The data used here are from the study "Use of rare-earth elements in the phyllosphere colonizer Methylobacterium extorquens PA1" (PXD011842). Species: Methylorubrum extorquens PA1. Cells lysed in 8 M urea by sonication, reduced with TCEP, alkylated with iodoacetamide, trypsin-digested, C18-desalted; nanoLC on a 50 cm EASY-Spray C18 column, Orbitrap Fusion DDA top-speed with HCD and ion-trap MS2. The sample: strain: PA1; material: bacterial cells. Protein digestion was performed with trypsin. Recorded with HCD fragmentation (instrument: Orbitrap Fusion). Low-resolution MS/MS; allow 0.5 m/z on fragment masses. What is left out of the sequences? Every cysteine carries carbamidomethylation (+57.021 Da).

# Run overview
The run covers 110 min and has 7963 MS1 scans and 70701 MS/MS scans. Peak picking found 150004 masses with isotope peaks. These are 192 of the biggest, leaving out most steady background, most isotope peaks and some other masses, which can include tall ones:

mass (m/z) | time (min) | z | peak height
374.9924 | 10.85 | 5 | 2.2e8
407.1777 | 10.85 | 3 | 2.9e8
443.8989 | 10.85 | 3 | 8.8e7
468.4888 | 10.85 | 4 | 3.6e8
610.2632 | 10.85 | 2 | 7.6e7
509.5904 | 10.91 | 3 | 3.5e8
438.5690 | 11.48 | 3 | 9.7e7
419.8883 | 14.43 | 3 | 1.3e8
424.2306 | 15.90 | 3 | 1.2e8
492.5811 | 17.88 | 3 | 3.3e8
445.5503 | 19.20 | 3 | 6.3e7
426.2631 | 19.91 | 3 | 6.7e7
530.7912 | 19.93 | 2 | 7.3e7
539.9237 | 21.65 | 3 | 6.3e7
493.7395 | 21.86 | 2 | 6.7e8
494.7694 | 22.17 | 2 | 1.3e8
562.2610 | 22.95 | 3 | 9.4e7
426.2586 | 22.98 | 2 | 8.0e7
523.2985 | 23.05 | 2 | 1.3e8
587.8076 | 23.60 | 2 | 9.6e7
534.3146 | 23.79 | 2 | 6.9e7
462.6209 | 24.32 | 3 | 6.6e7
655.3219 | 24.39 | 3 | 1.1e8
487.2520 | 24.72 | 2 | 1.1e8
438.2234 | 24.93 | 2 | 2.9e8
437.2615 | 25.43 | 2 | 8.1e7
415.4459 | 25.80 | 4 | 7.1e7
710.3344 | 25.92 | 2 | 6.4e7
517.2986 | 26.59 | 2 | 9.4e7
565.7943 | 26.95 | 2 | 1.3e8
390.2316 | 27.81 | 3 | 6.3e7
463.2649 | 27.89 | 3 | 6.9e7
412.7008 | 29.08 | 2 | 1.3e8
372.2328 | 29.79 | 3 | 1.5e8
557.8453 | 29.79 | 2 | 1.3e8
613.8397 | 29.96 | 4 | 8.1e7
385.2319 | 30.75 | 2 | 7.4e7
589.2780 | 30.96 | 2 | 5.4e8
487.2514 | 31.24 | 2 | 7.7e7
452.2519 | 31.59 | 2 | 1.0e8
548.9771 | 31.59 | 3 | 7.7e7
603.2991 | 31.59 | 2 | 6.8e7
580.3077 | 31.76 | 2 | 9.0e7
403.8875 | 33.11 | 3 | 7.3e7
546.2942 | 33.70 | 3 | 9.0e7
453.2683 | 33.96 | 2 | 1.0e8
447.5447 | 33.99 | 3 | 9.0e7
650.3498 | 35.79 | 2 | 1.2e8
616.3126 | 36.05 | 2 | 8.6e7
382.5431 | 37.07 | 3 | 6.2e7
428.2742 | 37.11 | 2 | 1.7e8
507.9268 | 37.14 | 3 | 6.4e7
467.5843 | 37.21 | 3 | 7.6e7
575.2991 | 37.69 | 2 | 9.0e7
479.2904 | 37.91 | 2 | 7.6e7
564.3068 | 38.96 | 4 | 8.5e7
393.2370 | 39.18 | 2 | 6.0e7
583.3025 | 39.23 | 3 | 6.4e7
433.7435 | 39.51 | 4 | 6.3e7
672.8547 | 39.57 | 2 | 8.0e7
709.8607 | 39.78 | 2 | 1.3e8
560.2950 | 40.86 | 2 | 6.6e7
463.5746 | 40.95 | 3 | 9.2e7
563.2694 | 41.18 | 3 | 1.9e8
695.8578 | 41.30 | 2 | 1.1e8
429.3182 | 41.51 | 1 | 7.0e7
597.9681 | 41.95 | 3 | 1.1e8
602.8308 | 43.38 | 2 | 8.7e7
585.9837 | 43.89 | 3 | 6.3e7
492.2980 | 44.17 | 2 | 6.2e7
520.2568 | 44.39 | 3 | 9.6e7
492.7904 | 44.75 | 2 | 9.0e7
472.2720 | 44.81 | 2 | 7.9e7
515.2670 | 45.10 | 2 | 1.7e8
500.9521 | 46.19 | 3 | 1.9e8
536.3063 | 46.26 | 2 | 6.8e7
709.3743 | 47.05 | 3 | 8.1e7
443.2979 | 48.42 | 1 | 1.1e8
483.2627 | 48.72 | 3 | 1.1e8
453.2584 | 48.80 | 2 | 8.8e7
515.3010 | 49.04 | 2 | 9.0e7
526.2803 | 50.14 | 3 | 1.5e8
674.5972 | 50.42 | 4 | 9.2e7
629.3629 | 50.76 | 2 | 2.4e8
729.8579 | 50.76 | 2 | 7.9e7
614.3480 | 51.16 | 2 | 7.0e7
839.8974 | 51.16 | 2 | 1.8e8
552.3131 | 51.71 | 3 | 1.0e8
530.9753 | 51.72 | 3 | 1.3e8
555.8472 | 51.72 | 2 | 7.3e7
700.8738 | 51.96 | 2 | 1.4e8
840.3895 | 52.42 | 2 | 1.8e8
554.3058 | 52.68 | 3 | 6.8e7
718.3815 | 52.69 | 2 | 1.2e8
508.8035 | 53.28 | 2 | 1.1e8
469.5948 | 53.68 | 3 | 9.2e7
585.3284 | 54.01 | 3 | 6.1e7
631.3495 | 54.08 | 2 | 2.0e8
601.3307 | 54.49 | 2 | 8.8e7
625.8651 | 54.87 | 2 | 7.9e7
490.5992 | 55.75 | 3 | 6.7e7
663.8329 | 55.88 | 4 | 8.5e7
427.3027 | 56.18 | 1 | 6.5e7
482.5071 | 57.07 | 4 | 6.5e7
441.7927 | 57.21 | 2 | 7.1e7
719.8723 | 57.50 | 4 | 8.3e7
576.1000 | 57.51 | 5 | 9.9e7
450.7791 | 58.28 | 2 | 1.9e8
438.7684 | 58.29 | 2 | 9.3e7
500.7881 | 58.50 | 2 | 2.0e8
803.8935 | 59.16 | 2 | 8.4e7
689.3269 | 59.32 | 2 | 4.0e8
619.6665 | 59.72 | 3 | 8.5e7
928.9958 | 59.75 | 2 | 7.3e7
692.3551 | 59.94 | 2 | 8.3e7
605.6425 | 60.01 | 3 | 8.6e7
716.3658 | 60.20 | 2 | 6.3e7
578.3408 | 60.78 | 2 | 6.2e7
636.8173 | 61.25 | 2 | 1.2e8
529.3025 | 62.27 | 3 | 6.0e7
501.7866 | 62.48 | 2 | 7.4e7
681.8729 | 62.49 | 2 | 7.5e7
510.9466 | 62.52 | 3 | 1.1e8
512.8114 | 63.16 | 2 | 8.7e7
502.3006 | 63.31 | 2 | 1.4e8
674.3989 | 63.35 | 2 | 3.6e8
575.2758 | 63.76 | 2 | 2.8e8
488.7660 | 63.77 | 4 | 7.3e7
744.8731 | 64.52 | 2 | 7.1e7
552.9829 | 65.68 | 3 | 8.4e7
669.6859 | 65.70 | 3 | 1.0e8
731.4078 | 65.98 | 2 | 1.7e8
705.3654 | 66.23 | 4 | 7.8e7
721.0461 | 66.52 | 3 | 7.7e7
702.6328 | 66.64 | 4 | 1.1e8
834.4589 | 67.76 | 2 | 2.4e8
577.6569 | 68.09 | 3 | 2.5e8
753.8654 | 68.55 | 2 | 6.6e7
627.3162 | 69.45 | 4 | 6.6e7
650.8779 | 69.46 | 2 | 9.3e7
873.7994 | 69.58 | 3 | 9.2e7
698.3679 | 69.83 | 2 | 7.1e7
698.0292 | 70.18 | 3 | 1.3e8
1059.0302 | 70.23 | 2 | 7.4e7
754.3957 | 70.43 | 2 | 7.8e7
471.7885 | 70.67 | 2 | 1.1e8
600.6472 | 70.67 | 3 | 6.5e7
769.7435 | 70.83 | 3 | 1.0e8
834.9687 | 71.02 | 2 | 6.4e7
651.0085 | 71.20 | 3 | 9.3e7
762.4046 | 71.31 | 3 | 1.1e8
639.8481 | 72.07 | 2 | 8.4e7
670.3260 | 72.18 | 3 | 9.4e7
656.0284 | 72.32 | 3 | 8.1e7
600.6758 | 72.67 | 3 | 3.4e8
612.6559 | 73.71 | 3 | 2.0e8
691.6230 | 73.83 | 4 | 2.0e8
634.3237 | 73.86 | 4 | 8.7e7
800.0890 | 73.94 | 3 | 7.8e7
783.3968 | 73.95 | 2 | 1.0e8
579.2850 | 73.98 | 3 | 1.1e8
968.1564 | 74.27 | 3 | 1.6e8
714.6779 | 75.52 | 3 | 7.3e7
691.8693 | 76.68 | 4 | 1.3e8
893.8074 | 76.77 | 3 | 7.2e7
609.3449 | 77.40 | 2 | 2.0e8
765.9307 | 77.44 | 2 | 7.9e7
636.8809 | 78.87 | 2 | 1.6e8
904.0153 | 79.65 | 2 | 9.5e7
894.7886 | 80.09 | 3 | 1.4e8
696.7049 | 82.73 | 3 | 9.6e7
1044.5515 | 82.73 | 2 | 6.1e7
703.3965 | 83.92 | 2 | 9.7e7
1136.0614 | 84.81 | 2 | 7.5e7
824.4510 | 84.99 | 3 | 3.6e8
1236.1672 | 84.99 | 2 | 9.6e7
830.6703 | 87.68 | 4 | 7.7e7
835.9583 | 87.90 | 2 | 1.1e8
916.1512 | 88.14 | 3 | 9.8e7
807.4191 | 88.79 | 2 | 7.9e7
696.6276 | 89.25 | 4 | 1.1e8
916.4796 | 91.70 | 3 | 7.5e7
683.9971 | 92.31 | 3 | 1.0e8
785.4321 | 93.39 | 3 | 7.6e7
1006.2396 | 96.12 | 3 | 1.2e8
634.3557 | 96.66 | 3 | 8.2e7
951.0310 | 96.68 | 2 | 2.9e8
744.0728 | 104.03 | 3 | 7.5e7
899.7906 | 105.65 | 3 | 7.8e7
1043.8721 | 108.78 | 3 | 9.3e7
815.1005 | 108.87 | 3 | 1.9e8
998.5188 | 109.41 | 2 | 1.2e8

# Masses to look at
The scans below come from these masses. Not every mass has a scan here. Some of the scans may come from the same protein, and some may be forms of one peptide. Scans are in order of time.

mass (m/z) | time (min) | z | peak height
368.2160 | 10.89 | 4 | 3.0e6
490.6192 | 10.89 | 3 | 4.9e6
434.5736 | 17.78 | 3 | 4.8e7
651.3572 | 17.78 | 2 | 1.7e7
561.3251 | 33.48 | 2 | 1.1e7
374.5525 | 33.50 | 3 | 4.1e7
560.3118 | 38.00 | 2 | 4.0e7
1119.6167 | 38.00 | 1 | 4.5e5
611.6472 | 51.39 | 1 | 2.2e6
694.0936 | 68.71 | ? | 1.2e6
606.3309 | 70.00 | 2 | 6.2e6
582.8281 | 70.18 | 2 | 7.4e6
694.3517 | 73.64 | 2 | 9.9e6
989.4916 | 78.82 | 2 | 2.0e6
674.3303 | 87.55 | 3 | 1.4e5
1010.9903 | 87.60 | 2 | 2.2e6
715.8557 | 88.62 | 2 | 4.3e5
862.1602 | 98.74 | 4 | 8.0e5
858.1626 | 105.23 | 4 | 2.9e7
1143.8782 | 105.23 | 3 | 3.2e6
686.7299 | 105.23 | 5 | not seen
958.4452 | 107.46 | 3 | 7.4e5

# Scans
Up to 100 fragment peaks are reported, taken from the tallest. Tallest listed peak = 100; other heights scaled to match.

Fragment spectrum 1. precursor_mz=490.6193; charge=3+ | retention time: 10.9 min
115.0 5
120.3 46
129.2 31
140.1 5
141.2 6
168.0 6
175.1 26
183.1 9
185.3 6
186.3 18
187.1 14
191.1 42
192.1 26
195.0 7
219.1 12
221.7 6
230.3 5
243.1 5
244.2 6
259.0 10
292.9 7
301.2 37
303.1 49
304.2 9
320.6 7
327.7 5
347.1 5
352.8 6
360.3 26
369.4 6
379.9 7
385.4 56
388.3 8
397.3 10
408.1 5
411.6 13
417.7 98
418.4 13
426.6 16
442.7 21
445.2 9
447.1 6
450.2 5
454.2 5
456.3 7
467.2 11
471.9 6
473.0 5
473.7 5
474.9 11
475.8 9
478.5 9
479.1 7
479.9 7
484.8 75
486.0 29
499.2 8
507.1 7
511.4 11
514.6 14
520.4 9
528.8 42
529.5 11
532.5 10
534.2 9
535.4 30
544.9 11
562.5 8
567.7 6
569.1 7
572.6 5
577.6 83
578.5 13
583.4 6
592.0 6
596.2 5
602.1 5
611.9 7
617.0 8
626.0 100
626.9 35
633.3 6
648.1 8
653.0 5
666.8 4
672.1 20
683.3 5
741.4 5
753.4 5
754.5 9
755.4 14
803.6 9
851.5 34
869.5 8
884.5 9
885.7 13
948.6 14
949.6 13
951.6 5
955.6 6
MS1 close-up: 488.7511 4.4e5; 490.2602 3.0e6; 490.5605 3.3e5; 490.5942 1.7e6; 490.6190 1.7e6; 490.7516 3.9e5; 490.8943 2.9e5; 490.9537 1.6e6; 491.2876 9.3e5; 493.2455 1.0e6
Match: ETGIGKPADLKGKR (0.98)
Interpreted peaks:
m/z 175.1: y_1+
m/z 301.2: y_5++
m/z 303.1: y_2+
m/z 360.3: y_3+
m/z 442.7: y_8++
m/z 484.8: precursor-H2O+++
m/z 535.4: y_10++
m/z 592.0: y_11++
m/z 683.3: b_7+
m/z 754.5: b_8+
m/z 869.5: b_9+
m/z 884.5: y_8+

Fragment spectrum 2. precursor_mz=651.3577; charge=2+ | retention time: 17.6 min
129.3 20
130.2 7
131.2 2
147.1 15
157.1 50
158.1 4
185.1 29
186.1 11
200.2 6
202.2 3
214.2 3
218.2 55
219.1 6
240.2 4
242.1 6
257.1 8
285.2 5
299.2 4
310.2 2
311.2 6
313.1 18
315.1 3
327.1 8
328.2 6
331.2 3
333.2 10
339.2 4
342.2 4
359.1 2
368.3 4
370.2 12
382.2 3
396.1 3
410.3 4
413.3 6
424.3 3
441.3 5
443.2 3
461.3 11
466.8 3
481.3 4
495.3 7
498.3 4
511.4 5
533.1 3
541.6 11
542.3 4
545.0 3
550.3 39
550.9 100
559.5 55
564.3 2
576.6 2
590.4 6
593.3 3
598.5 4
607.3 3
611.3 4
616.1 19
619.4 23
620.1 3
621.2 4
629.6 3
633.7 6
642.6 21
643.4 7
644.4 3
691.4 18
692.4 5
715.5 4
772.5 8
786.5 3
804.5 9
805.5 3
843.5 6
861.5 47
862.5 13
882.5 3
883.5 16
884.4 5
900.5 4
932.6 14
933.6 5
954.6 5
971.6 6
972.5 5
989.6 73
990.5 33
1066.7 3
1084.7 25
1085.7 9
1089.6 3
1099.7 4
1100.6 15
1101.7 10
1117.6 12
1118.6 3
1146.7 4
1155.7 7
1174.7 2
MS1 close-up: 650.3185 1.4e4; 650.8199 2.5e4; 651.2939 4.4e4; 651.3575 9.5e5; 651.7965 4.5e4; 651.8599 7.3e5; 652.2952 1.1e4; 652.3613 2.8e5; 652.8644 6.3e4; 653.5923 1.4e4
Match: ALQGAGLTEKDAK (0.99)
Interpreted peaks:
m/z 147.1: y_1+
m/z 157.1: a_2+
m/z 185.1: b_2+
m/z 200.2: y_2-H2O+
m/z 218.2: y_2+
m/z 285.2: a_3+
m/z 313.1: b_3+
m/z 333.2: y_3+
m/z 342.2: a_4+
m/z 370.2: b_4+
m/z 413.3: a_5+
m/z 424.3: b_5-NH3+
m/z 441.3: b_5+
m/z 461.3: y_4+
m/z 481.3: b_6-NH3+
m/z 495.3: y_10++
m/z 498.3: b_6+
m/z 550.3: y_11-H2O++
m/z 559.5: y_11++
m/z 590.4: y_5+
m/z 593.3: b_7-H2O+
m/z 611.3: b_7+
m/z 616.1: y_12++
m/z 642.6: precursor-H2O++
m/z 691.4: y_6+
m/z 692.4: y_6+ M+1
m/z 786.5: y_7-H2O+
m/z 804.5: y_7+
m/z 805.5: y_7+ M+1
m/z 843.5: y_8-H2O+
m/z 861.5: y_8+
m/z 862.5: y_8+ M+1
m/z 932.6: y_9+
m/z 933.6: y_9+ M+1
m/z 971.6: y_10-H2O+
m/z 989.6: y_10+
m/z 990.5: y_10+ M+1
m/z 1084.7: b_11+
m/z 1085.7: b_11+ M+1
m/z 1100.6: y_11-NH3+
m/z 1101.7: y_11-NH3+ M+1
m/z 1117.6: y_11+
m/z 1118.6: y_11+ M+1
m/z 1155.7: b_12+

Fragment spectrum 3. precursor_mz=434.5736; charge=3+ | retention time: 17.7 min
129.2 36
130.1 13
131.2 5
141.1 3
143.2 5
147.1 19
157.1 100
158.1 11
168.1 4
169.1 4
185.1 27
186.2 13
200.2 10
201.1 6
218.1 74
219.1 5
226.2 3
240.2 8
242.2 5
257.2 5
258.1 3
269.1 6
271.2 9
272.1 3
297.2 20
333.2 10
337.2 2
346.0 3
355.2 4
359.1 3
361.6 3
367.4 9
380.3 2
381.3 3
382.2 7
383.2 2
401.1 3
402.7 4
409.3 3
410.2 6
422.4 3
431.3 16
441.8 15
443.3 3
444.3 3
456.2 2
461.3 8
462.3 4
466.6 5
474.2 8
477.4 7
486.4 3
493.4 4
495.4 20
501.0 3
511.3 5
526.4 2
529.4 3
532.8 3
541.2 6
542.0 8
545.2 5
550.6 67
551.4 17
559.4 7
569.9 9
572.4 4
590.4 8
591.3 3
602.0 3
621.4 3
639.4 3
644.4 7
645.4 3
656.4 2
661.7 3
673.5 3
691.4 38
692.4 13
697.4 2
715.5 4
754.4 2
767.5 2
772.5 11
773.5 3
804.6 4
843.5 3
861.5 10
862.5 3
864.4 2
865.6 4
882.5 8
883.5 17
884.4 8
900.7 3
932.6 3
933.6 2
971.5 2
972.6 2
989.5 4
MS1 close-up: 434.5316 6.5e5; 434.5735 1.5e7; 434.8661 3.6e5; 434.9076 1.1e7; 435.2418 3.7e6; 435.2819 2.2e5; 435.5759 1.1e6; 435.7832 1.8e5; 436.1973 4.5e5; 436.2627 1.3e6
The same neutral mass as scan 2, at another charge and at about the same time. Shared peaks include scan 2's y_3+, y_4+, y_5+, y_6+, y_8+, y_9+, y_10+ and y_10++.
Match: ALQGAGLTEKDAK (0.99)
Interpreted peaks:
m/z 129.2: y_1-H2O+
m/z 147.1: y_1+
m/z 157.1: a_2+
m/z 185.1: b_2+
m/z 200.2: y_2-H2O+
m/z 218.1: y_2+
m/z 297.2: b_7-H2O++
m/z 333.2: y_3+
m/z 402.7: y_7++
m/z 431.3: y_8++
m/z 443.3: y_4-H2O+
m/z 461.3: y_4+
m/z 495.4: y_10++
m/z 590.4: y_5+
m/z 591.3: y_5+ M+1
m/z 691.4: y_6+
m/z 692.4: y_6+ M+1
m/z 861.5: y_8+
m/z 862.5: y_8+ M+1
m/z 932.6: y_9+
m/z 989.5: y_10+

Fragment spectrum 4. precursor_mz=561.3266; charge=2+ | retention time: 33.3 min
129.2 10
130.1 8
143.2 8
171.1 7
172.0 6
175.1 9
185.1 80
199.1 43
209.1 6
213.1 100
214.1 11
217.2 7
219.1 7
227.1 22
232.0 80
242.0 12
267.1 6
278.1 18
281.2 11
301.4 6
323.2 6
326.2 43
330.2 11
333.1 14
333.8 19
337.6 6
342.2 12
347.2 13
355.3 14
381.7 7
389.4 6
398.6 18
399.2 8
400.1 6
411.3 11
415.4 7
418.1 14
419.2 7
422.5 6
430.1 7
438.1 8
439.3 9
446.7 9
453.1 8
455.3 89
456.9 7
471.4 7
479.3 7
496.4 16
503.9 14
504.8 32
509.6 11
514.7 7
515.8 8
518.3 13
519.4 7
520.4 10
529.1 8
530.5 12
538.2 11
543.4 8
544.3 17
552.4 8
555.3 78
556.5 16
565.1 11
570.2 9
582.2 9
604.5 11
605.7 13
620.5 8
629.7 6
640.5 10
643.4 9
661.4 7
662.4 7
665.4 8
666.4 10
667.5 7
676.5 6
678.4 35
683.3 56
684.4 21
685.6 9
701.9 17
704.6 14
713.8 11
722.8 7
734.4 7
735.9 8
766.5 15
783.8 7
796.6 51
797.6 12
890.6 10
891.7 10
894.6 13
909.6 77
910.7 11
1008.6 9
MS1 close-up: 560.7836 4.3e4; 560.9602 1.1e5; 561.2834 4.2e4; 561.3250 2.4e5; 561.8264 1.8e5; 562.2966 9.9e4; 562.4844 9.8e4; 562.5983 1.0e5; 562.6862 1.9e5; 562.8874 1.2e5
Match: LVLLQHADGR (0.99)
Interpreted peaks:
m/z 175.1: y_1+
m/z 185.1: a_2+
m/z 213.1: b_2+
m/z 232.0: y_2+
m/z 278.1: y_5++
m/z 326.2: b_3+
m/z 330.2: y_3-NH3+
m/z 342.2: y_6++
m/z 347.2: y_3+
m/z 411.3: a_4+
m/z 418.1: y_4+
m/z 439.3: b_4+
m/z 455.3: y_8++
m/z 504.8: y_9++
m/z 538.2: y_5-NH3+
m/z 552.4: precursor-H2O++
m/z 555.3: y_5+
m/z 556.5: y_5+ M+1
m/z 676.5: a_6+
m/z 683.3: y_6+
m/z 684.4: y_6+ M+1
m/z 704.6: b_6+
m/z 796.6: y_7+
m/z 797.6: y_7+ M+1
m/z 890.6: b_8+
m/z 909.6: y_8+
m/z 910.7: y_8+ M+1
m/z 1008.6: y_9+

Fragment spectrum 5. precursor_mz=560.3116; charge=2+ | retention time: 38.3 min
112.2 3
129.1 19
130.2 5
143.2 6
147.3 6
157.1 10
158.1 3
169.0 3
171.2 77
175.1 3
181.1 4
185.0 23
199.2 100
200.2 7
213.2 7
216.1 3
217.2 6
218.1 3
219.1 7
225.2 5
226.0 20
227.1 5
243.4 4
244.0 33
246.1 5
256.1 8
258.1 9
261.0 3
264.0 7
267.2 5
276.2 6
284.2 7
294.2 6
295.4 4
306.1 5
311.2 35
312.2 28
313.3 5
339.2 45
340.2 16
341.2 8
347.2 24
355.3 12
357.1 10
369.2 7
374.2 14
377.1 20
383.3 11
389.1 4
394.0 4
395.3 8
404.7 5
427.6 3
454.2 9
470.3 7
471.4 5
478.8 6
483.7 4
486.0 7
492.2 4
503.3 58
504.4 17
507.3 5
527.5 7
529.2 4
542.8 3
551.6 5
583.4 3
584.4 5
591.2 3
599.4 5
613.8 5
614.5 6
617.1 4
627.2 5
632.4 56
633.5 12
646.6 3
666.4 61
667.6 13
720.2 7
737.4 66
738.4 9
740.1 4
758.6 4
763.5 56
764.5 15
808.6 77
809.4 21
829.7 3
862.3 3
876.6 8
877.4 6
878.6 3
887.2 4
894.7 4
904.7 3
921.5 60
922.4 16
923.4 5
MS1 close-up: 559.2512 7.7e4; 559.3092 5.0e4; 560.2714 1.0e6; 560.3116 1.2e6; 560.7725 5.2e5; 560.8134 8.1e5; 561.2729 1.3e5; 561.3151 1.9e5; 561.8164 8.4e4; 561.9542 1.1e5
Match: VVIAAYEQAR (0.99)
Interpreted peaks:
m/z 157.1: y_1-H2O+
m/z 171.2: a_2+
m/z 175.1: y_1+
m/z 199.2: b_2+
m/z 246.1: y_2+
m/z 294.2: b_3-H2O+
m/z 355.3: a_4+
m/z 374.2: y_3+
m/z 383.3: b_4+
m/z 503.3: y_4+
m/z 504.4: y_4+ M+1
m/z 599.4: b_6-H2O+
m/z 666.4: y_5+
m/z 667.6: y_5+ M+1
m/z 737.4: y_6+
m/z 738.4: y_6+ M+1
m/z 808.6: y_7+
m/z 809.4: y_7+ M+1
m/z 921.5: y_8+
m/z 922.4: y_8+ M+1

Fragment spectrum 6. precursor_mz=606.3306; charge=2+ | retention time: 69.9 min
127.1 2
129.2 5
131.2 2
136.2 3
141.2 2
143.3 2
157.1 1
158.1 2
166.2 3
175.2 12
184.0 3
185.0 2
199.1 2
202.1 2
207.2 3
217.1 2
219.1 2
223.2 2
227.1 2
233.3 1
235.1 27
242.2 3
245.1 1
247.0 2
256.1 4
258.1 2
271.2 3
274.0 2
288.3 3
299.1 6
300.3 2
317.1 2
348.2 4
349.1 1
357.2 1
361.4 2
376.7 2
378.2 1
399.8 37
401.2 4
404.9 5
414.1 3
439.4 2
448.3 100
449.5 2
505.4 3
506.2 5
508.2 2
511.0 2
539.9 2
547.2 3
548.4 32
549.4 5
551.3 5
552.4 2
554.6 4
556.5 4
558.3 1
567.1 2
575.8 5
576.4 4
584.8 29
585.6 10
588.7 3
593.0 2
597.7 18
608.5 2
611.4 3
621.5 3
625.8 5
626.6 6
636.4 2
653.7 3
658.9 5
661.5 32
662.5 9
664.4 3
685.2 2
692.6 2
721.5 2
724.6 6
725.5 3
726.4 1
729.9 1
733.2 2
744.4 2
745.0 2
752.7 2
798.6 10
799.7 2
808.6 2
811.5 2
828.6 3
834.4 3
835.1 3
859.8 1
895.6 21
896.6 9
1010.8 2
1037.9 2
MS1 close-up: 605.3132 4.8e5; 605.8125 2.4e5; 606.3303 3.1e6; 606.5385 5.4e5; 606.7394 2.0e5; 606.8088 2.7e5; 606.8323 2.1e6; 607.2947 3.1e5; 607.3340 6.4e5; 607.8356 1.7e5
Match: (carb)-GTDPHIFLIR (0.85) / none of these (0.15)
Interpreted peaks:
m/z 175.2: y_1+
m/z 184.0: b_2-H2O+
m/z 202.1: b_2+
m/z 288.3: y_2+
m/z 299.1: b_3-H2O+
m/z 399.8: y_6++
m/z 414.1: b_4+
m/z 448.3: y_7++
m/z 548.4: y_4+
m/z 549.4: y_4+ M+1
m/z 551.3: b_5+
m/z 552.4: b_5+ M+1
m/z 597.7: precursor-H2O++
m/z 661.5: y_5+
m/z 662.5: y_5+ M+1
m/z 664.4: b_6+
m/z 798.6: y_6+
m/z 799.7: y_6+ M+1
m/z 811.5: b_7+
m/z 895.6: y_7+
m/z 896.6: y_7+ M+1

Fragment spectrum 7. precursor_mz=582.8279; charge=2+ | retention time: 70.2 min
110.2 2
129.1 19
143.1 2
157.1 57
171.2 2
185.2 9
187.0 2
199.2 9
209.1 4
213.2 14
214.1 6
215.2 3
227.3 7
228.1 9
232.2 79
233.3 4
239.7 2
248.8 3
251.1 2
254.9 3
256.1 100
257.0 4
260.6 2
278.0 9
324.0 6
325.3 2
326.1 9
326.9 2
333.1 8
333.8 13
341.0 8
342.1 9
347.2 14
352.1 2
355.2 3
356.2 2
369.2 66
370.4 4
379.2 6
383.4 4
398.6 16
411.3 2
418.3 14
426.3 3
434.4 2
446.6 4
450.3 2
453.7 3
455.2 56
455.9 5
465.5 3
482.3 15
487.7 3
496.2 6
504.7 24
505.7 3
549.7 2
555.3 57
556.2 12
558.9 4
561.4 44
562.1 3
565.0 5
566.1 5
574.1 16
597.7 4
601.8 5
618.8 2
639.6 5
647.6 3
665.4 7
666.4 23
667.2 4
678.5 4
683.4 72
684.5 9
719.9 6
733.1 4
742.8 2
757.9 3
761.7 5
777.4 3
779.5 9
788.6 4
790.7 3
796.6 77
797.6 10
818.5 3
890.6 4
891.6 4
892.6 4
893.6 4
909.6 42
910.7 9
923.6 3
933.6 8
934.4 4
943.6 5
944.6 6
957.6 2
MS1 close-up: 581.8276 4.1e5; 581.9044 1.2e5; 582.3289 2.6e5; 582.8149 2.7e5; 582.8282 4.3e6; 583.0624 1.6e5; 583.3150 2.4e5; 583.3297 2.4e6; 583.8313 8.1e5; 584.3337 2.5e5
Compared with scan 4, this peptide measures about 43.00 Da heavier. Recurring here: scan 4's y_5+, y_5++, y_6+, y_6++, y_7+, y_8+, y_8++ and y_9++. Shifted by that mass: that scan's b_2+ to 256.1, b_3+ to 369.2, b_4+ to 482.3, b_8+ to 933.6.
Match: (carb)-LVLLQHADGR (0.85) / none of these (0.15)
Interpreted peaks:
m/z 110.2: immonium H
m/z 129.1: a_1+
m/z 157.1: b_1+
m/z 228.1: a_2+
m/z 232.2: y_2+
m/z 256.1: b_2+
m/z 278.0: y_5++
m/z 342.1: y_6++
m/z 347.2: y_3+
m/z 369.2: b_3+
m/z 370.4: b_3+ M+1
m/z 398.6: y_7++
m/z 418.3: y_4+
m/z 455.2: y_8++
m/z 482.3: b_4+
m/z 504.7: y_9++
m/z 555.3: y_5+
m/z 556.2: y_5+ M+1
m/z 574.1: precursor-H2O++
m/z 665.4: y_6-H2O+
m/z 683.4: y_6+
m/z 684.5: y_6+ M+1
m/z 779.5: y_7-NH3+
m/z 796.6: y_7+
m/z 797.6: y_7+ M+1
m/z 818.5: b_7+
m/z 891.6: y_8-H2O+
m/z 909.6: y_8+
m/z 910.7: y_8+ M+1
m/z 933.6: b_8+

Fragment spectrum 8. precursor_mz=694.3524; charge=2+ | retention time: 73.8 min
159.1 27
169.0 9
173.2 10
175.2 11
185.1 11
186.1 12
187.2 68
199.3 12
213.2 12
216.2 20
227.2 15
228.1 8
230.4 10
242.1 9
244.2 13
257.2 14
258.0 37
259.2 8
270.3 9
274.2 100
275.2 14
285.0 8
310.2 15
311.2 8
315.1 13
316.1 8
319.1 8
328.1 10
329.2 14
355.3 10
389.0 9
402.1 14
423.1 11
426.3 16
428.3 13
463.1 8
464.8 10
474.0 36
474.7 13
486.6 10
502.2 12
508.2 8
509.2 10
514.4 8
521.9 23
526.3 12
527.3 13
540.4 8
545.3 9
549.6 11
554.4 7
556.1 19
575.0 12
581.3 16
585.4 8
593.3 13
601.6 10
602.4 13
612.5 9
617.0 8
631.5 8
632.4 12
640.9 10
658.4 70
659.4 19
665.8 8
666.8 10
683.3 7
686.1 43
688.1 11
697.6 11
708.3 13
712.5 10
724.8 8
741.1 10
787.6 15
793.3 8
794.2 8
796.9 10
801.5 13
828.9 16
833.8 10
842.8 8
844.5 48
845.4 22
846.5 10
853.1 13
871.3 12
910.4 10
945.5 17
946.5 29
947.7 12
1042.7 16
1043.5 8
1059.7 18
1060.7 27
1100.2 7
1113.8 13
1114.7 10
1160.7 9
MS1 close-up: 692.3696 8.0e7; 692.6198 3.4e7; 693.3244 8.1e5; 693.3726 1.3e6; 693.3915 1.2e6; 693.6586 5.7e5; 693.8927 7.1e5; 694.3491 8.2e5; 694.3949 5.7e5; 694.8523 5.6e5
Match: DAAANTWGVLDVR (0.99)
Interpreted peaks:
m/z 175.2: y_1+
m/z 187.2: b_2+
m/z 257.2: y_2-NH3+
m/z 258.0: b_3+
m/z 274.2: y_2+
m/z 329.2: b_4+
m/z 426.3: b_5-NH3+
m/z 502.2: y_4+
m/z 526.3: b_6-H2O+
m/z 527.3: b_6-NH3+
m/z 601.6: y_5+ or y_11++
m/z 658.4: y_6+
m/z 659.4: y_6+ M+1
m/z 844.5: y_7+
m/z 845.4: y_7+ M+1
m/z 945.5: y_8+
m/z 1059.7: y_9+

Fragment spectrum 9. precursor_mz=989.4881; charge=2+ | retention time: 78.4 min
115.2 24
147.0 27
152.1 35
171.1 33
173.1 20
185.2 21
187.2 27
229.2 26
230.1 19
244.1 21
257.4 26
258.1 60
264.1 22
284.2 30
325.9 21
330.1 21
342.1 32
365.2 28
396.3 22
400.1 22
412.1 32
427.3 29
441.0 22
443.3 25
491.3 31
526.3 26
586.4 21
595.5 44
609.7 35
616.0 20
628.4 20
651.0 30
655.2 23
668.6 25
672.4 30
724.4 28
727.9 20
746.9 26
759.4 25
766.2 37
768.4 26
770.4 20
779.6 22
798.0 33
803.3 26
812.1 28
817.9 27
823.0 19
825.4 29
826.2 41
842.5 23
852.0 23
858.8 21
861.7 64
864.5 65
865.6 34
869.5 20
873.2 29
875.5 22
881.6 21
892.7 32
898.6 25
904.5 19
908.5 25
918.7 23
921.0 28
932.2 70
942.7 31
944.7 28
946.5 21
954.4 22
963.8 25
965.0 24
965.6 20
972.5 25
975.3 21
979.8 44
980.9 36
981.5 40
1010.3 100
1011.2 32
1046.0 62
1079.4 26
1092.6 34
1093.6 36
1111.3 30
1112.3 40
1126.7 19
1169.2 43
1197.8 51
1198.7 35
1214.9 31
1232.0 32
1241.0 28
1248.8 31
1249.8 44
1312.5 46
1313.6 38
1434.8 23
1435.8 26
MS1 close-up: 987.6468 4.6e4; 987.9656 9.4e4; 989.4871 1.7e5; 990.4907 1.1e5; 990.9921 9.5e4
Against scan 8, the neutral mass is about 590.27 Da heavier. Shared peaks include scan 8's b_2+ and b_3+. Shifted by that mass: that scan's y_2+ to 864.5 (y_7+ here), y_4+ to 1092.6 (y_9+ here), y_6+ to 1248.8 (y_11+ here), y_7+ to 1434.8 (y_12+ here).
Match: DAAANTWGVLDVREDFAK (0.99)
Interpreted peaks:
m/z 147.0: y_1+
m/z 187.2: b_2+
m/z 258.1: b_3+
m/z 365.2: y_3+
m/z 443.3: b_5+
m/z 526.3: b_6-H2O+
m/z 759.4: a_8+
m/z 770.4: b_8-NH3+
m/z 864.5: y_7+
m/z 865.6: y_7+ M+1
m/z 869.5: b_9-NH3+
m/z 932.2: y_17++
m/z 1092.6: y_9+
m/z 1248.8: y_11+
m/z 1434.8: y_12+

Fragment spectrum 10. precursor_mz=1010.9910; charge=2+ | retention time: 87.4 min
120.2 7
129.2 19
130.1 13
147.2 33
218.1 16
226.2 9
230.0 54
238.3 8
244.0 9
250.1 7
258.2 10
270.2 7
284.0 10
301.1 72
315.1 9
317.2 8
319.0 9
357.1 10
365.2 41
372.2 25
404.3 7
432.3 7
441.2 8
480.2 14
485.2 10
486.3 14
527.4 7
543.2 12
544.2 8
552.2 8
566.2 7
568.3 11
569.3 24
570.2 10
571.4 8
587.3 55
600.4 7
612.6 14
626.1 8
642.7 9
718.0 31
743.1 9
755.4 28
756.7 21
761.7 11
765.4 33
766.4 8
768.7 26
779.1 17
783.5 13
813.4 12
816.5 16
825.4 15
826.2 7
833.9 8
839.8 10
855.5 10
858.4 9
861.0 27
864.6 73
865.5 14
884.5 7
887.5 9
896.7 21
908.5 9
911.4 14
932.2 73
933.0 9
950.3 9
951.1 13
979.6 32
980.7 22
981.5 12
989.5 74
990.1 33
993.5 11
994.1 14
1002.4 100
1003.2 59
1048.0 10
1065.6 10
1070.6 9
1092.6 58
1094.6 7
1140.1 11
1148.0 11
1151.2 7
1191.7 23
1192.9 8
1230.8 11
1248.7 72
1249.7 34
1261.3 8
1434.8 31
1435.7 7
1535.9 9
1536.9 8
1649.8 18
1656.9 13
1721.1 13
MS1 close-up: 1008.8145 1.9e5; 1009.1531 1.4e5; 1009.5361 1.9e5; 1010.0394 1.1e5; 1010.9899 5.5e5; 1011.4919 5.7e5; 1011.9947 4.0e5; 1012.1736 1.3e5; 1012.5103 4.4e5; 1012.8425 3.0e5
Compared with scan 9, the neutral mass is about 43.01 Da heavier. The peaks in common include that scan's y_1+, y_3+, y_7+, y_9+, y_11+, y_12+ and y_17++. Moved by the same mass: that scan's b_2+ to 230.0, b_3+ to 301.1, b_5+ to 486.3.
Match: (carb)-DAAANTWGVLDVREDFAK (0.85) / none of these (0.15)
Interpreted peaks:
m/z 120.2: immonium F
m/z 147.2: y_1+
m/z 218.1: y_2+
m/z 230.0: b_2+
m/z 301.1: b_3+
m/z 365.2: y_3+
m/z 372.2: b_4+
m/z 480.2: y_4+
m/z 486.3: b_5+
m/z 569.3: b_6-H2O+
m/z 587.3: b_6+
m/z 718.0: y_12++
m/z 755.4: b_7-H2O+
m/z 765.4: y_6+
m/z 766.4: y_6+ M+1
m/z 768.7: y_13++
m/z 813.4: b_8-NH3+
m/z 825.4: y_14++
m/z 861.0: y_15++
m/z 864.6: y_7+
m/z 865.5: y_7+ M+1
m/z 896.7: y_16++
m/z 911.4: b_9-H2O+
m/z 932.2: y_17++
m/z 979.6: y_8+
m/z 980.7: y_8+ M+1
m/z 1002.4: precursor-H2O++
m/z 1092.6: y_9+
m/z 1191.7: y_10+
m/z 1192.9: y_10+ M+1
m/z 1248.7: y_11+
m/z 1249.7: y_11+ M+1
m/z 1434.8: y_12+
m/z 1435.7: y_12+ M+1
m/z 1535.9: y_13+
m/z 1536.9: y_13+ M+1
m/z 1649.8: y_14+
m/z 1656.9: b_15+

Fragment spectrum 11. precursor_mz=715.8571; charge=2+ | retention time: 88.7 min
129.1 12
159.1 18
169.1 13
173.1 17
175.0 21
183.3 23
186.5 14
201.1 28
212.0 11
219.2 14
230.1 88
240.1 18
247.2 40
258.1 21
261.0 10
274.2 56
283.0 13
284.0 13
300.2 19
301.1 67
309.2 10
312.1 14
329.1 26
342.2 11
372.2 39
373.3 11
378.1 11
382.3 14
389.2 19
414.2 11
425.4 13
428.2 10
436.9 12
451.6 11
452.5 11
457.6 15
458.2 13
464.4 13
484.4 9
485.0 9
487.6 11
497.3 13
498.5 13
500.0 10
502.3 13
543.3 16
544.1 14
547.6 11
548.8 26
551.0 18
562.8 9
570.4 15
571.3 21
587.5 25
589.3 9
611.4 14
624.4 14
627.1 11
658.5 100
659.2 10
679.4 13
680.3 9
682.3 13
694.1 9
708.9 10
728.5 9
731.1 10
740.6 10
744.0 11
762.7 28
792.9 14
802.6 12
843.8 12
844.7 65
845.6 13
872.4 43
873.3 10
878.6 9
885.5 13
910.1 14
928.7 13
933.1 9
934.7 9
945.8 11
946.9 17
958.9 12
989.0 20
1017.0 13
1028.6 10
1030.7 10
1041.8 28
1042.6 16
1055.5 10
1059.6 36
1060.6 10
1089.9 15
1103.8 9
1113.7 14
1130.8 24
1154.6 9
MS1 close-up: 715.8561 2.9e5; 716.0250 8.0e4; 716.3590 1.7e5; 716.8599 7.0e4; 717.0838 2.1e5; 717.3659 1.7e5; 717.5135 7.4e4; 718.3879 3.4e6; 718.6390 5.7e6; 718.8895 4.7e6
Relative to scan 8, the neutral mass is about 43.01 Da heavier. Recurring here: scan 8's y_1+, y_2+, y_4+, y_6+, y_7+, y_8+ and y_9+. Shifted by that mass: that scan's b_2+ to 230.1, b_3+ to 301.1, b_4+ to 372.2.
Match: (carb)-DAAANTWGVLDVR (0.85) / none of these (0.15)
Interpreted peaks:
m/z 175.0: y_1+
m/z 212.0: b_2-H2O+
m/z 230.1: b_2+
m/z 274.2: y_2+
m/z 301.1: b_3+
m/z 372.2: b_4+
m/z 373.3: b_4+ M+1
m/z 389.2: y_3+
m/z 458.2: a_5+
m/z 502.3: y_4+
m/z 658.5: y_6+
m/z 844.7: y_7+
m/z 845.6: y_7+ M+1
m/z 945.8: y_8+
m/z 1059.6: y_9+
m/z 1060.6: y_9+ M+1
m/z 1130.8: y_10+

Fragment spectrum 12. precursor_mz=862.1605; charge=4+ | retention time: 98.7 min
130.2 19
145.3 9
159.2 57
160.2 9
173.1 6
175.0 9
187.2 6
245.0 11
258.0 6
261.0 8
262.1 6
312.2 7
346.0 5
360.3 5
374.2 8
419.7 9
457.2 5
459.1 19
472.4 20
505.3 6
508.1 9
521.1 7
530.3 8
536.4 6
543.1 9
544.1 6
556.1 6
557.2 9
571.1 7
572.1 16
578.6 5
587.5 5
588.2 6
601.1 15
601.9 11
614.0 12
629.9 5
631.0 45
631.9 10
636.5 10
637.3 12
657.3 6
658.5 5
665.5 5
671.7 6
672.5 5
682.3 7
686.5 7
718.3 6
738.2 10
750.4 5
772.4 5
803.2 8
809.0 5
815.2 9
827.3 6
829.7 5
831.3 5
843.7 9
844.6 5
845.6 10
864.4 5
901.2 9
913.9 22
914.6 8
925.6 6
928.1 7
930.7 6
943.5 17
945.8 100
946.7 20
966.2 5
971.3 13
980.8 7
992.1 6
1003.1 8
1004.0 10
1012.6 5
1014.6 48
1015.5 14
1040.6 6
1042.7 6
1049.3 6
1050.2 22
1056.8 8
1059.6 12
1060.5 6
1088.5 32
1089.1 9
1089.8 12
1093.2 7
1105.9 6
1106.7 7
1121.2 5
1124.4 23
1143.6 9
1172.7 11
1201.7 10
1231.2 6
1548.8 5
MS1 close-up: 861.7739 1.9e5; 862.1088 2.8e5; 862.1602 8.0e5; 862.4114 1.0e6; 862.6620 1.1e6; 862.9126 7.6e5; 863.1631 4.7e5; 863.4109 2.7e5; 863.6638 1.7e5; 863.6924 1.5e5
Match: TALDRGDVDAWAGLDPMM(ox)AAAEIESGDVLFHR (0.75) / TALDRGDVDAWAGLDPM(ox)MAAAEIESGDVLFHR (0.25)
Interpreted peaks under the best match:
m/z 145.3: a_2+
m/z 159.2: immonium W
m/z 173.1: b_2+
m/z 175.0: y_1+
m/z 312.2: y_2+
m/z 459.1: y_3+
m/z 472.4: b_9++
m/z 508.1: b_10++
m/z 530.3: y_9++
m/z 557.2: b_5+
m/z 601.1: b_11++
m/z 631.0: y_17+++
m/z 636.5: b_12++
m/z 843.7: y_7+
m/z 844.6: y_7+ M+1
m/z 930.7: y_8+
m/z 943.5: b_9+
m/z 945.8: y_17++
m/z 1003.1: y_18++
m/z 1014.6: b_10+
m/z 1015.5: b_10+ M+1
m/z 1059.6: y_9+
m/z 1060.5: y_9+ M+1
m/z 1088.5: y_20++
m/z 1172.7: y_10+

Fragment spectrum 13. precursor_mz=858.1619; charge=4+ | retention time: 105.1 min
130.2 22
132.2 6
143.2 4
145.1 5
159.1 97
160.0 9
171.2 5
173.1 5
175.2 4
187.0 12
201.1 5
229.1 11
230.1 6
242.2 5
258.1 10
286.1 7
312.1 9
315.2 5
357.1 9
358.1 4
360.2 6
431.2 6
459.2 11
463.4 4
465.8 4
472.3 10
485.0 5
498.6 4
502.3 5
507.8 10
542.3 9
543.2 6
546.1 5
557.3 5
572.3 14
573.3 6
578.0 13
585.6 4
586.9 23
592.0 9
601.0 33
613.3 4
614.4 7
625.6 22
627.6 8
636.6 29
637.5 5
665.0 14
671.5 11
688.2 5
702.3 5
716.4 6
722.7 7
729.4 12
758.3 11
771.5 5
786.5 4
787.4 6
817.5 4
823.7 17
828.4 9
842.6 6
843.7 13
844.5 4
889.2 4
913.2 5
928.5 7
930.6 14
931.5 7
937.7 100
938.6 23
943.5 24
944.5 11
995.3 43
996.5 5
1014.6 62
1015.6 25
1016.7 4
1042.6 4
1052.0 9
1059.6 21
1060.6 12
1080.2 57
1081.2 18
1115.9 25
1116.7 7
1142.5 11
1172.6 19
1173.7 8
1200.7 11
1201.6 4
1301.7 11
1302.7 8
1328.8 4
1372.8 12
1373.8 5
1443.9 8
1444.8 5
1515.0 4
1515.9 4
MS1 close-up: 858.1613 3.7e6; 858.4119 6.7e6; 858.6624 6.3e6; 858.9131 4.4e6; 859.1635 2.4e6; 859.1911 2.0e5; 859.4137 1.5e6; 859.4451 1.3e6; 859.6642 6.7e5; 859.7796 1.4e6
Match: TALDRGDVDAWAGLDPMMAAAEIESGDVLFHR (0.99)
Interpreted peaks:
m/z 145.1: a_2+
m/z 159.1: immonium W
m/z 173.1: b_2+
m/z 175.2: y_1+
m/z 286.1: b_3+
m/z 312.1: y_2+
m/z 459.2: y_3+
m/z 472.3: b_9++
m/z 507.8: b_10++
m/z 557.3: b_5+
m/z 572.3: y_4+
m/z 573.3: y_4+ M+1
m/z 586.9: y_10++
m/z 601.0: b_11++
m/z 614.4: b_6+
m/z 625.6: y_17+++
m/z 636.6: b_12++
m/z 665.0: b_13++
m/z 671.5: y_5+
m/z 729.4: b_7+
m/z 786.5: y_6+
m/z 823.7: y_15++
m/z 828.4: b_8+
m/z 843.7: y_7+
m/z 844.5: y_7+ M+1
m/z 889.2: y_16++
m/z 930.6: y_8+
m/z 931.5: y_8+ M+1
m/z 937.7: y_17++
m/z 943.5: b_9+
m/z 944.5: b_9+ M+1
m/z 995.3: y_18++
m/z 1014.6: b_10+
m/z 1015.6: b_10+ M+1
m/z 1052.0: y_19++
m/z 1059.6: y_9+
m/z 1060.6: y_9+ M+1
m/z 1080.2: y_20++
m/z 1115.9: y_21++
m/z 1172.6: y_10+ or a_11+
m/z 1200.7: b_11+
m/z 1201.6: b_11+ M+1
m/z 1301.7: y_11+
m/z 1302.7: y_11+ M+1
m/z 1328.8: b_13+
m/z 1372.8: y_12+
m/z 1373.8: y_12+ M+1
m/z 1443.9: y_13+
m/z 1444.8: y_13+ M+1
m/z 1515.0: y_14+
m/z 1515.9: y_14+ M+1

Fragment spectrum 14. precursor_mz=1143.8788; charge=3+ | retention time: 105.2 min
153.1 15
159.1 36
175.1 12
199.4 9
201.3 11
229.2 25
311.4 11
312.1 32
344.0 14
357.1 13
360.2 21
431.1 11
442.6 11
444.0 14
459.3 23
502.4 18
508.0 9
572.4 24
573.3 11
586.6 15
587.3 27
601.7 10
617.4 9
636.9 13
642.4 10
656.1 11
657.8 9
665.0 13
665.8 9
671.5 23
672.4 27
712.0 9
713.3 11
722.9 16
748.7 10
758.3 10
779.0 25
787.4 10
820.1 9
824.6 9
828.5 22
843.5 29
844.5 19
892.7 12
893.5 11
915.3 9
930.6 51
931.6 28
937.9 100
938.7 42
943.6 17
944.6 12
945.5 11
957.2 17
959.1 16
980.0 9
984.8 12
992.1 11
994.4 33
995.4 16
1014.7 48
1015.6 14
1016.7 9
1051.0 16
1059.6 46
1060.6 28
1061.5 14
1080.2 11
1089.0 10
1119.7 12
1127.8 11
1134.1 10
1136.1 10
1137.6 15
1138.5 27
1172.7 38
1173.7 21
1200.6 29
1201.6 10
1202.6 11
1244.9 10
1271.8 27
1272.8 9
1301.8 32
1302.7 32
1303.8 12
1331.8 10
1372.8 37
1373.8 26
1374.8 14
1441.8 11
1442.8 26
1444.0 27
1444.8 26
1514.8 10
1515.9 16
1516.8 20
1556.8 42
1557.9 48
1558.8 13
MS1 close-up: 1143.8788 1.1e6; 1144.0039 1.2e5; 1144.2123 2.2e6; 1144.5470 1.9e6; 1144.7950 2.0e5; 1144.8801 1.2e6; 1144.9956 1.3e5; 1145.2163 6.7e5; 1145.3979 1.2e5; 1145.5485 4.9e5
Same neutral mass as scan 13, at another charge and at about the same time. Shared peaks include that scan's y_7+, y_8+, y_9+, y_11+, y_12+, y_14+, y_17++ and y_20++.
Match: TALDRGDVDAWAGLDPMMAAAEIESGDVLFHR (0.98)
Interpreted peaks:
m/z 159.1: immonium W
m/z 175.1: y_1+
m/z 312.1: y_2+
m/z 459.3: y_3+
m/z 508.0: b_10++
m/z 572.4: y_4+
m/z 573.3: y_4+ M+1
m/z 665.0: b_13++
m/z 671.5: y_5+
m/z 779.0: b_15++
m/z 828.5: b_8+
m/z 843.5: y_7+
m/z 844.5: y_7+ M+1
m/z 930.6: y_8+
m/z 931.6: y_8+ M+1
m/z 937.9: y_17++
m/z 943.6: b_9+
m/z 944.6: b_9+ M+1
m/z 994.4: b_19++
m/z 1014.7: b_10+
m/z 1015.6: b_10+ M+1
m/z 1059.6: y_9+
m/z 1060.6: y_9+ M+1
m/z 1080.2: y_20++
m/z 1172.7: y_10+
m/z 1173.7: y_10+ M+1
m/z 1200.6: b_11+
m/z 1201.6: b_11+ M+1
m/z 1271.8: b_12+
m/z 1272.8: b_12+ M+1
m/z 1301.8: y_11+
m/z 1302.7: y_11+ M+1
m/z 1372.8: y_12+
m/z 1373.8: y_12+ M+1
m/z 1441.8: b_14+
m/z 1514.8: y_14+
m/z 1556.8: b_15+
m/z 1557.9: b_15+ M+1

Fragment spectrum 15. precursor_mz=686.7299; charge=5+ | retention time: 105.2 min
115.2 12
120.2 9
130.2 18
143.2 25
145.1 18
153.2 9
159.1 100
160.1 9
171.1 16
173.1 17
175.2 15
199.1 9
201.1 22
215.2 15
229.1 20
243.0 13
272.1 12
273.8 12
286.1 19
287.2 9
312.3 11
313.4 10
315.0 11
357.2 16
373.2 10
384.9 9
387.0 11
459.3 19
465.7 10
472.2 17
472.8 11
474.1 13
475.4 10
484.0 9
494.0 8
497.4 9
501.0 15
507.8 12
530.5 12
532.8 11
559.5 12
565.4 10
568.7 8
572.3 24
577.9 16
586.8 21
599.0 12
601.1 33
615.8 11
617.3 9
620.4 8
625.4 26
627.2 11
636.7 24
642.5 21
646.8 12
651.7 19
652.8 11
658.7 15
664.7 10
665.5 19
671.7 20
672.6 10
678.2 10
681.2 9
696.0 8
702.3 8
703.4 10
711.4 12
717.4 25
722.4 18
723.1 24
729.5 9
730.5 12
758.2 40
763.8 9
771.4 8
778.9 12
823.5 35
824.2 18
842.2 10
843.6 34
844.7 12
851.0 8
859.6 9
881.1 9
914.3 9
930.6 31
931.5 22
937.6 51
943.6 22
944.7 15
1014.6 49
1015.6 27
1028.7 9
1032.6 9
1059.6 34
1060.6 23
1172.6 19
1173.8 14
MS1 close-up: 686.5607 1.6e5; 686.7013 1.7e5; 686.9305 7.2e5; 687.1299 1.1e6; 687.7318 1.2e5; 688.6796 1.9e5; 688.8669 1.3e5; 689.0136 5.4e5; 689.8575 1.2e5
Same neutral mass as scan 14, in a different charge state and at about the same time. Recurring here: that scan's y_1+, y_2+, y_3+, y_7+, y_8+, y_9+, y_10+ and y_17++.
Match: TALDRGDVDAWAGLDPMMAAAEIESGDVLFHR (0.99)
Interpreted peaks:
m/z 120.2: immonium F
m/z 159.1: immonium W
m/z 173.1: b_2+
m/z 175.2: y_1+
m/z 312.3: y_2+
m/z 459.3: y_3+
m/z 507.8: b_10++
m/z 601.1: b_11++
m/z 636.7: b_12++
m/z 729.5: b_7+
m/z 758.2: y_14++
m/z 778.9: b_15++
m/z 823.5: y_15++
m/z 843.6: y_7+
m/z 844.7: y_7+ M+1
m/z 930.6: y_8+
m/z 931.5: y_8+ M+1
m/z 937.6: y_17++
m/z 943.6: b_9+
m/z 944.7: b_9+ M+1
m/z 1014.6: b_10+
m/z 1015.6: b_10+ M+1
m/z 1059.6: y_9+
m/z 1060.6: y_9+ M+1
m/z 1172.6: y_10+
m/z 1173.8: y_10+ M+1

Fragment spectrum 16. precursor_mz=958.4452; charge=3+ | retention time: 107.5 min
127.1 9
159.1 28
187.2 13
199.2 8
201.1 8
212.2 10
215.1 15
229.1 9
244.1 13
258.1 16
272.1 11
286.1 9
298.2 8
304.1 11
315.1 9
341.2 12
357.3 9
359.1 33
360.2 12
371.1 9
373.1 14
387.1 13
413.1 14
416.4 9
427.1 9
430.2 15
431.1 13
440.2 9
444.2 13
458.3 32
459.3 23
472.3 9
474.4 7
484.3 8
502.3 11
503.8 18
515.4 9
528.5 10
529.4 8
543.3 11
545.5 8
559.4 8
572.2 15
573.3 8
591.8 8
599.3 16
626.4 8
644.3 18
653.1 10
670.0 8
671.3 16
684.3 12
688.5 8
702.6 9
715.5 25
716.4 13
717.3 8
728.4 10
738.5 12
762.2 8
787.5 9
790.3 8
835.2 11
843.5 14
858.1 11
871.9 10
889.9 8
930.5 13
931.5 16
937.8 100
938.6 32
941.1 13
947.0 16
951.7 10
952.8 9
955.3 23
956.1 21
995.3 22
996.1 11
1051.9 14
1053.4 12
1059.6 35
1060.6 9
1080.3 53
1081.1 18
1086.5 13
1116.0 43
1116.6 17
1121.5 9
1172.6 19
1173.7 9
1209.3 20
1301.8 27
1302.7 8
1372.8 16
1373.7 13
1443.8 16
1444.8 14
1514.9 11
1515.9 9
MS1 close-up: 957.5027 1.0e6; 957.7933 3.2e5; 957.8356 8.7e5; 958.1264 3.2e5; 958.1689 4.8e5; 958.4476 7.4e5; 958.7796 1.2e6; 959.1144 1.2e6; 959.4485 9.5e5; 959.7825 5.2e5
Against scan 15, the neutral mass is about 556.30 Da lighter. Shared peaks include scan 15's y_3+, y_7+, y_8+, y_9+, y_10+ and y_17++. Moved by the same mass: scan 15's b_9+ to 387.1 (b_4+ here), b_10+ to 458.3 (b_5+ here).
Match: GDVDAWAGLDPMMAAAEIESGDVLFHR (0.99)
Interpreted peaks:
m/z 159.1: immonium W
m/z 387.1: b_4+
m/z 430.2: a_5+
m/z 458.3: b_5+
m/z 459.3: y_3+
m/z 626.4: b_6-H2O+
m/z 644.3: b_6+
m/z 843.5: y_7+
m/z 930.5: y_8+
m/z 937.8: y_17++
m/z 995.3: y_18++
m/z 1051.9: y_19++
m/z 1059.6: y_9+
m/z 1060.6: y_9+ M+1
m/z 1080.3: y_20++
m/z 1116.0: y_21++
m/z 1172.6: y_10+
m/z 1173.7: y_10+ M+1
m/z 1301.8: y_11+
m/z 1302.7: y_11+ M+1
m/z 1372.8: y_12+
m/z 1373.7: y_12+ M+1
m/z 1443.8: y_13+
m/z 1444.8: y_13+ M+1
m/z 1514.9: y_14+
m/z 1515.9: y_14+ M+1

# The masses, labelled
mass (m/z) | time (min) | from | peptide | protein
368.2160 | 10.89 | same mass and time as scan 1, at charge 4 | ETGIGKPADLKGKR | Putative aliphatic sulfonates-binding protein (A0AAX3WFX3)
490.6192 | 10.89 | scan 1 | ETGIGKPADLKGKR | Putative aliphatic sulfonates-binding protein (A0AAX3WFX3)
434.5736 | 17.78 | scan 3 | ALQGAGLTEKDAK | Putative aliphatic sulfonates-binding protein (A0AAX3WFX3)
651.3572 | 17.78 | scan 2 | ALQGAGLTEKDAK | Putative aliphatic sulfonates-binding protein (A0AAX3WFX3)
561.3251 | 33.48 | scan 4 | LVLLQHADGR | Putative aliphatic sulfonates-binding protein (A0AAX3WFX3)
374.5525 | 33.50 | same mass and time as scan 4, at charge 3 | LVLLQHADGR | Putative aliphatic sulfonates-binding protein (A0AAX3WFX3)
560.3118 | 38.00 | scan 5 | VVIAAYEQAR | Putative aliphatic sulfonates-binding protein (A0AAX3WFX3)
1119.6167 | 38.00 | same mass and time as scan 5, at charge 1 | VVIAAYEQAR | Putative aliphatic sulfonates-binding protein (A0AAX3WFX3)
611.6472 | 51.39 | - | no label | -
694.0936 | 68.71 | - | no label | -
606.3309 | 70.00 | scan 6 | (carb)-GTDPHIFLIR | Putative aliphatic sulfonates-binding protein (A0AAX3WFX3)
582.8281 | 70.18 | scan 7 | (carb)-LVLLQHADGR | Putative aliphatic sulfonates-binding protein (A0AAX3WFX3)
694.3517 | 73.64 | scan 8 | DAAANTWGVLDVR | Putative aliphatic sulfonates-binding protein (A0AAX3WFX3)
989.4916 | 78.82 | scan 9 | DAAANTWGVLDVREDFAK | Putative aliphatic sulfonates-binding protein (A0AAX3WFX3)
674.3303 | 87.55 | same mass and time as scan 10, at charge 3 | (carb)-DAAANTWGVLDVREDFAK | Putative aliphatic sulfonates-binding protein (A0AAX3WFX3)
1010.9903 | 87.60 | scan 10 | (carb)-DAAANTWGVLDVREDFAK | Putative aliphatic sulfonates-binding protein (A0AAX3WFX3)
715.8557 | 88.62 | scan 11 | (carb)-DAAANTWGVLDVR | Putative aliphatic sulfonates-binding protein (A0AAX3WFX3)
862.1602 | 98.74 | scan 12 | TALDRGDVDAWAGLDPMM(ox)AAAEIESGDVLFHR (site uncertain) | Putative aliphatic sulfonates-binding protein (A0AAX3WFX3)
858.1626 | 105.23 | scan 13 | TALDRGDVDAWAGLDPMMAAAEIESGDVLFHR | Putative aliphatic sulfonates-binding protein (A0AAX3WFX3)
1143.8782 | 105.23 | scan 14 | TALDRGDVDAWAGLDPMMAAAEIESGDVLFHR | Putative aliphatic sulfonates-binding protein (A0AAX3WFX3)
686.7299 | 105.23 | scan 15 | TALDRGDVDAWAGLDPMMAAAEIESGDVLFHR | Putative aliphatic sulfonates-binding protein (A0AAX3WFX3)
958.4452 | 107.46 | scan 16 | GDVDAWAGLDPMMAAAEIESGDVLFHR | Putative aliphatic sulfonates-binding protein (A0AAX3WFX3)

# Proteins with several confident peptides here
- Scans 1, 2, 3, 4, 5, 6, 7, 8, 9, 10, 11, 12, 13, 14, 15 and 16: 9 peptides of Putative aliphatic sulfonates-binding protein (KEC54_01430, A0AAX3WFX3, Methylorubrum extorquens). These scans cover residues 122-135, 141-223 and 231-240 of its 324 residues.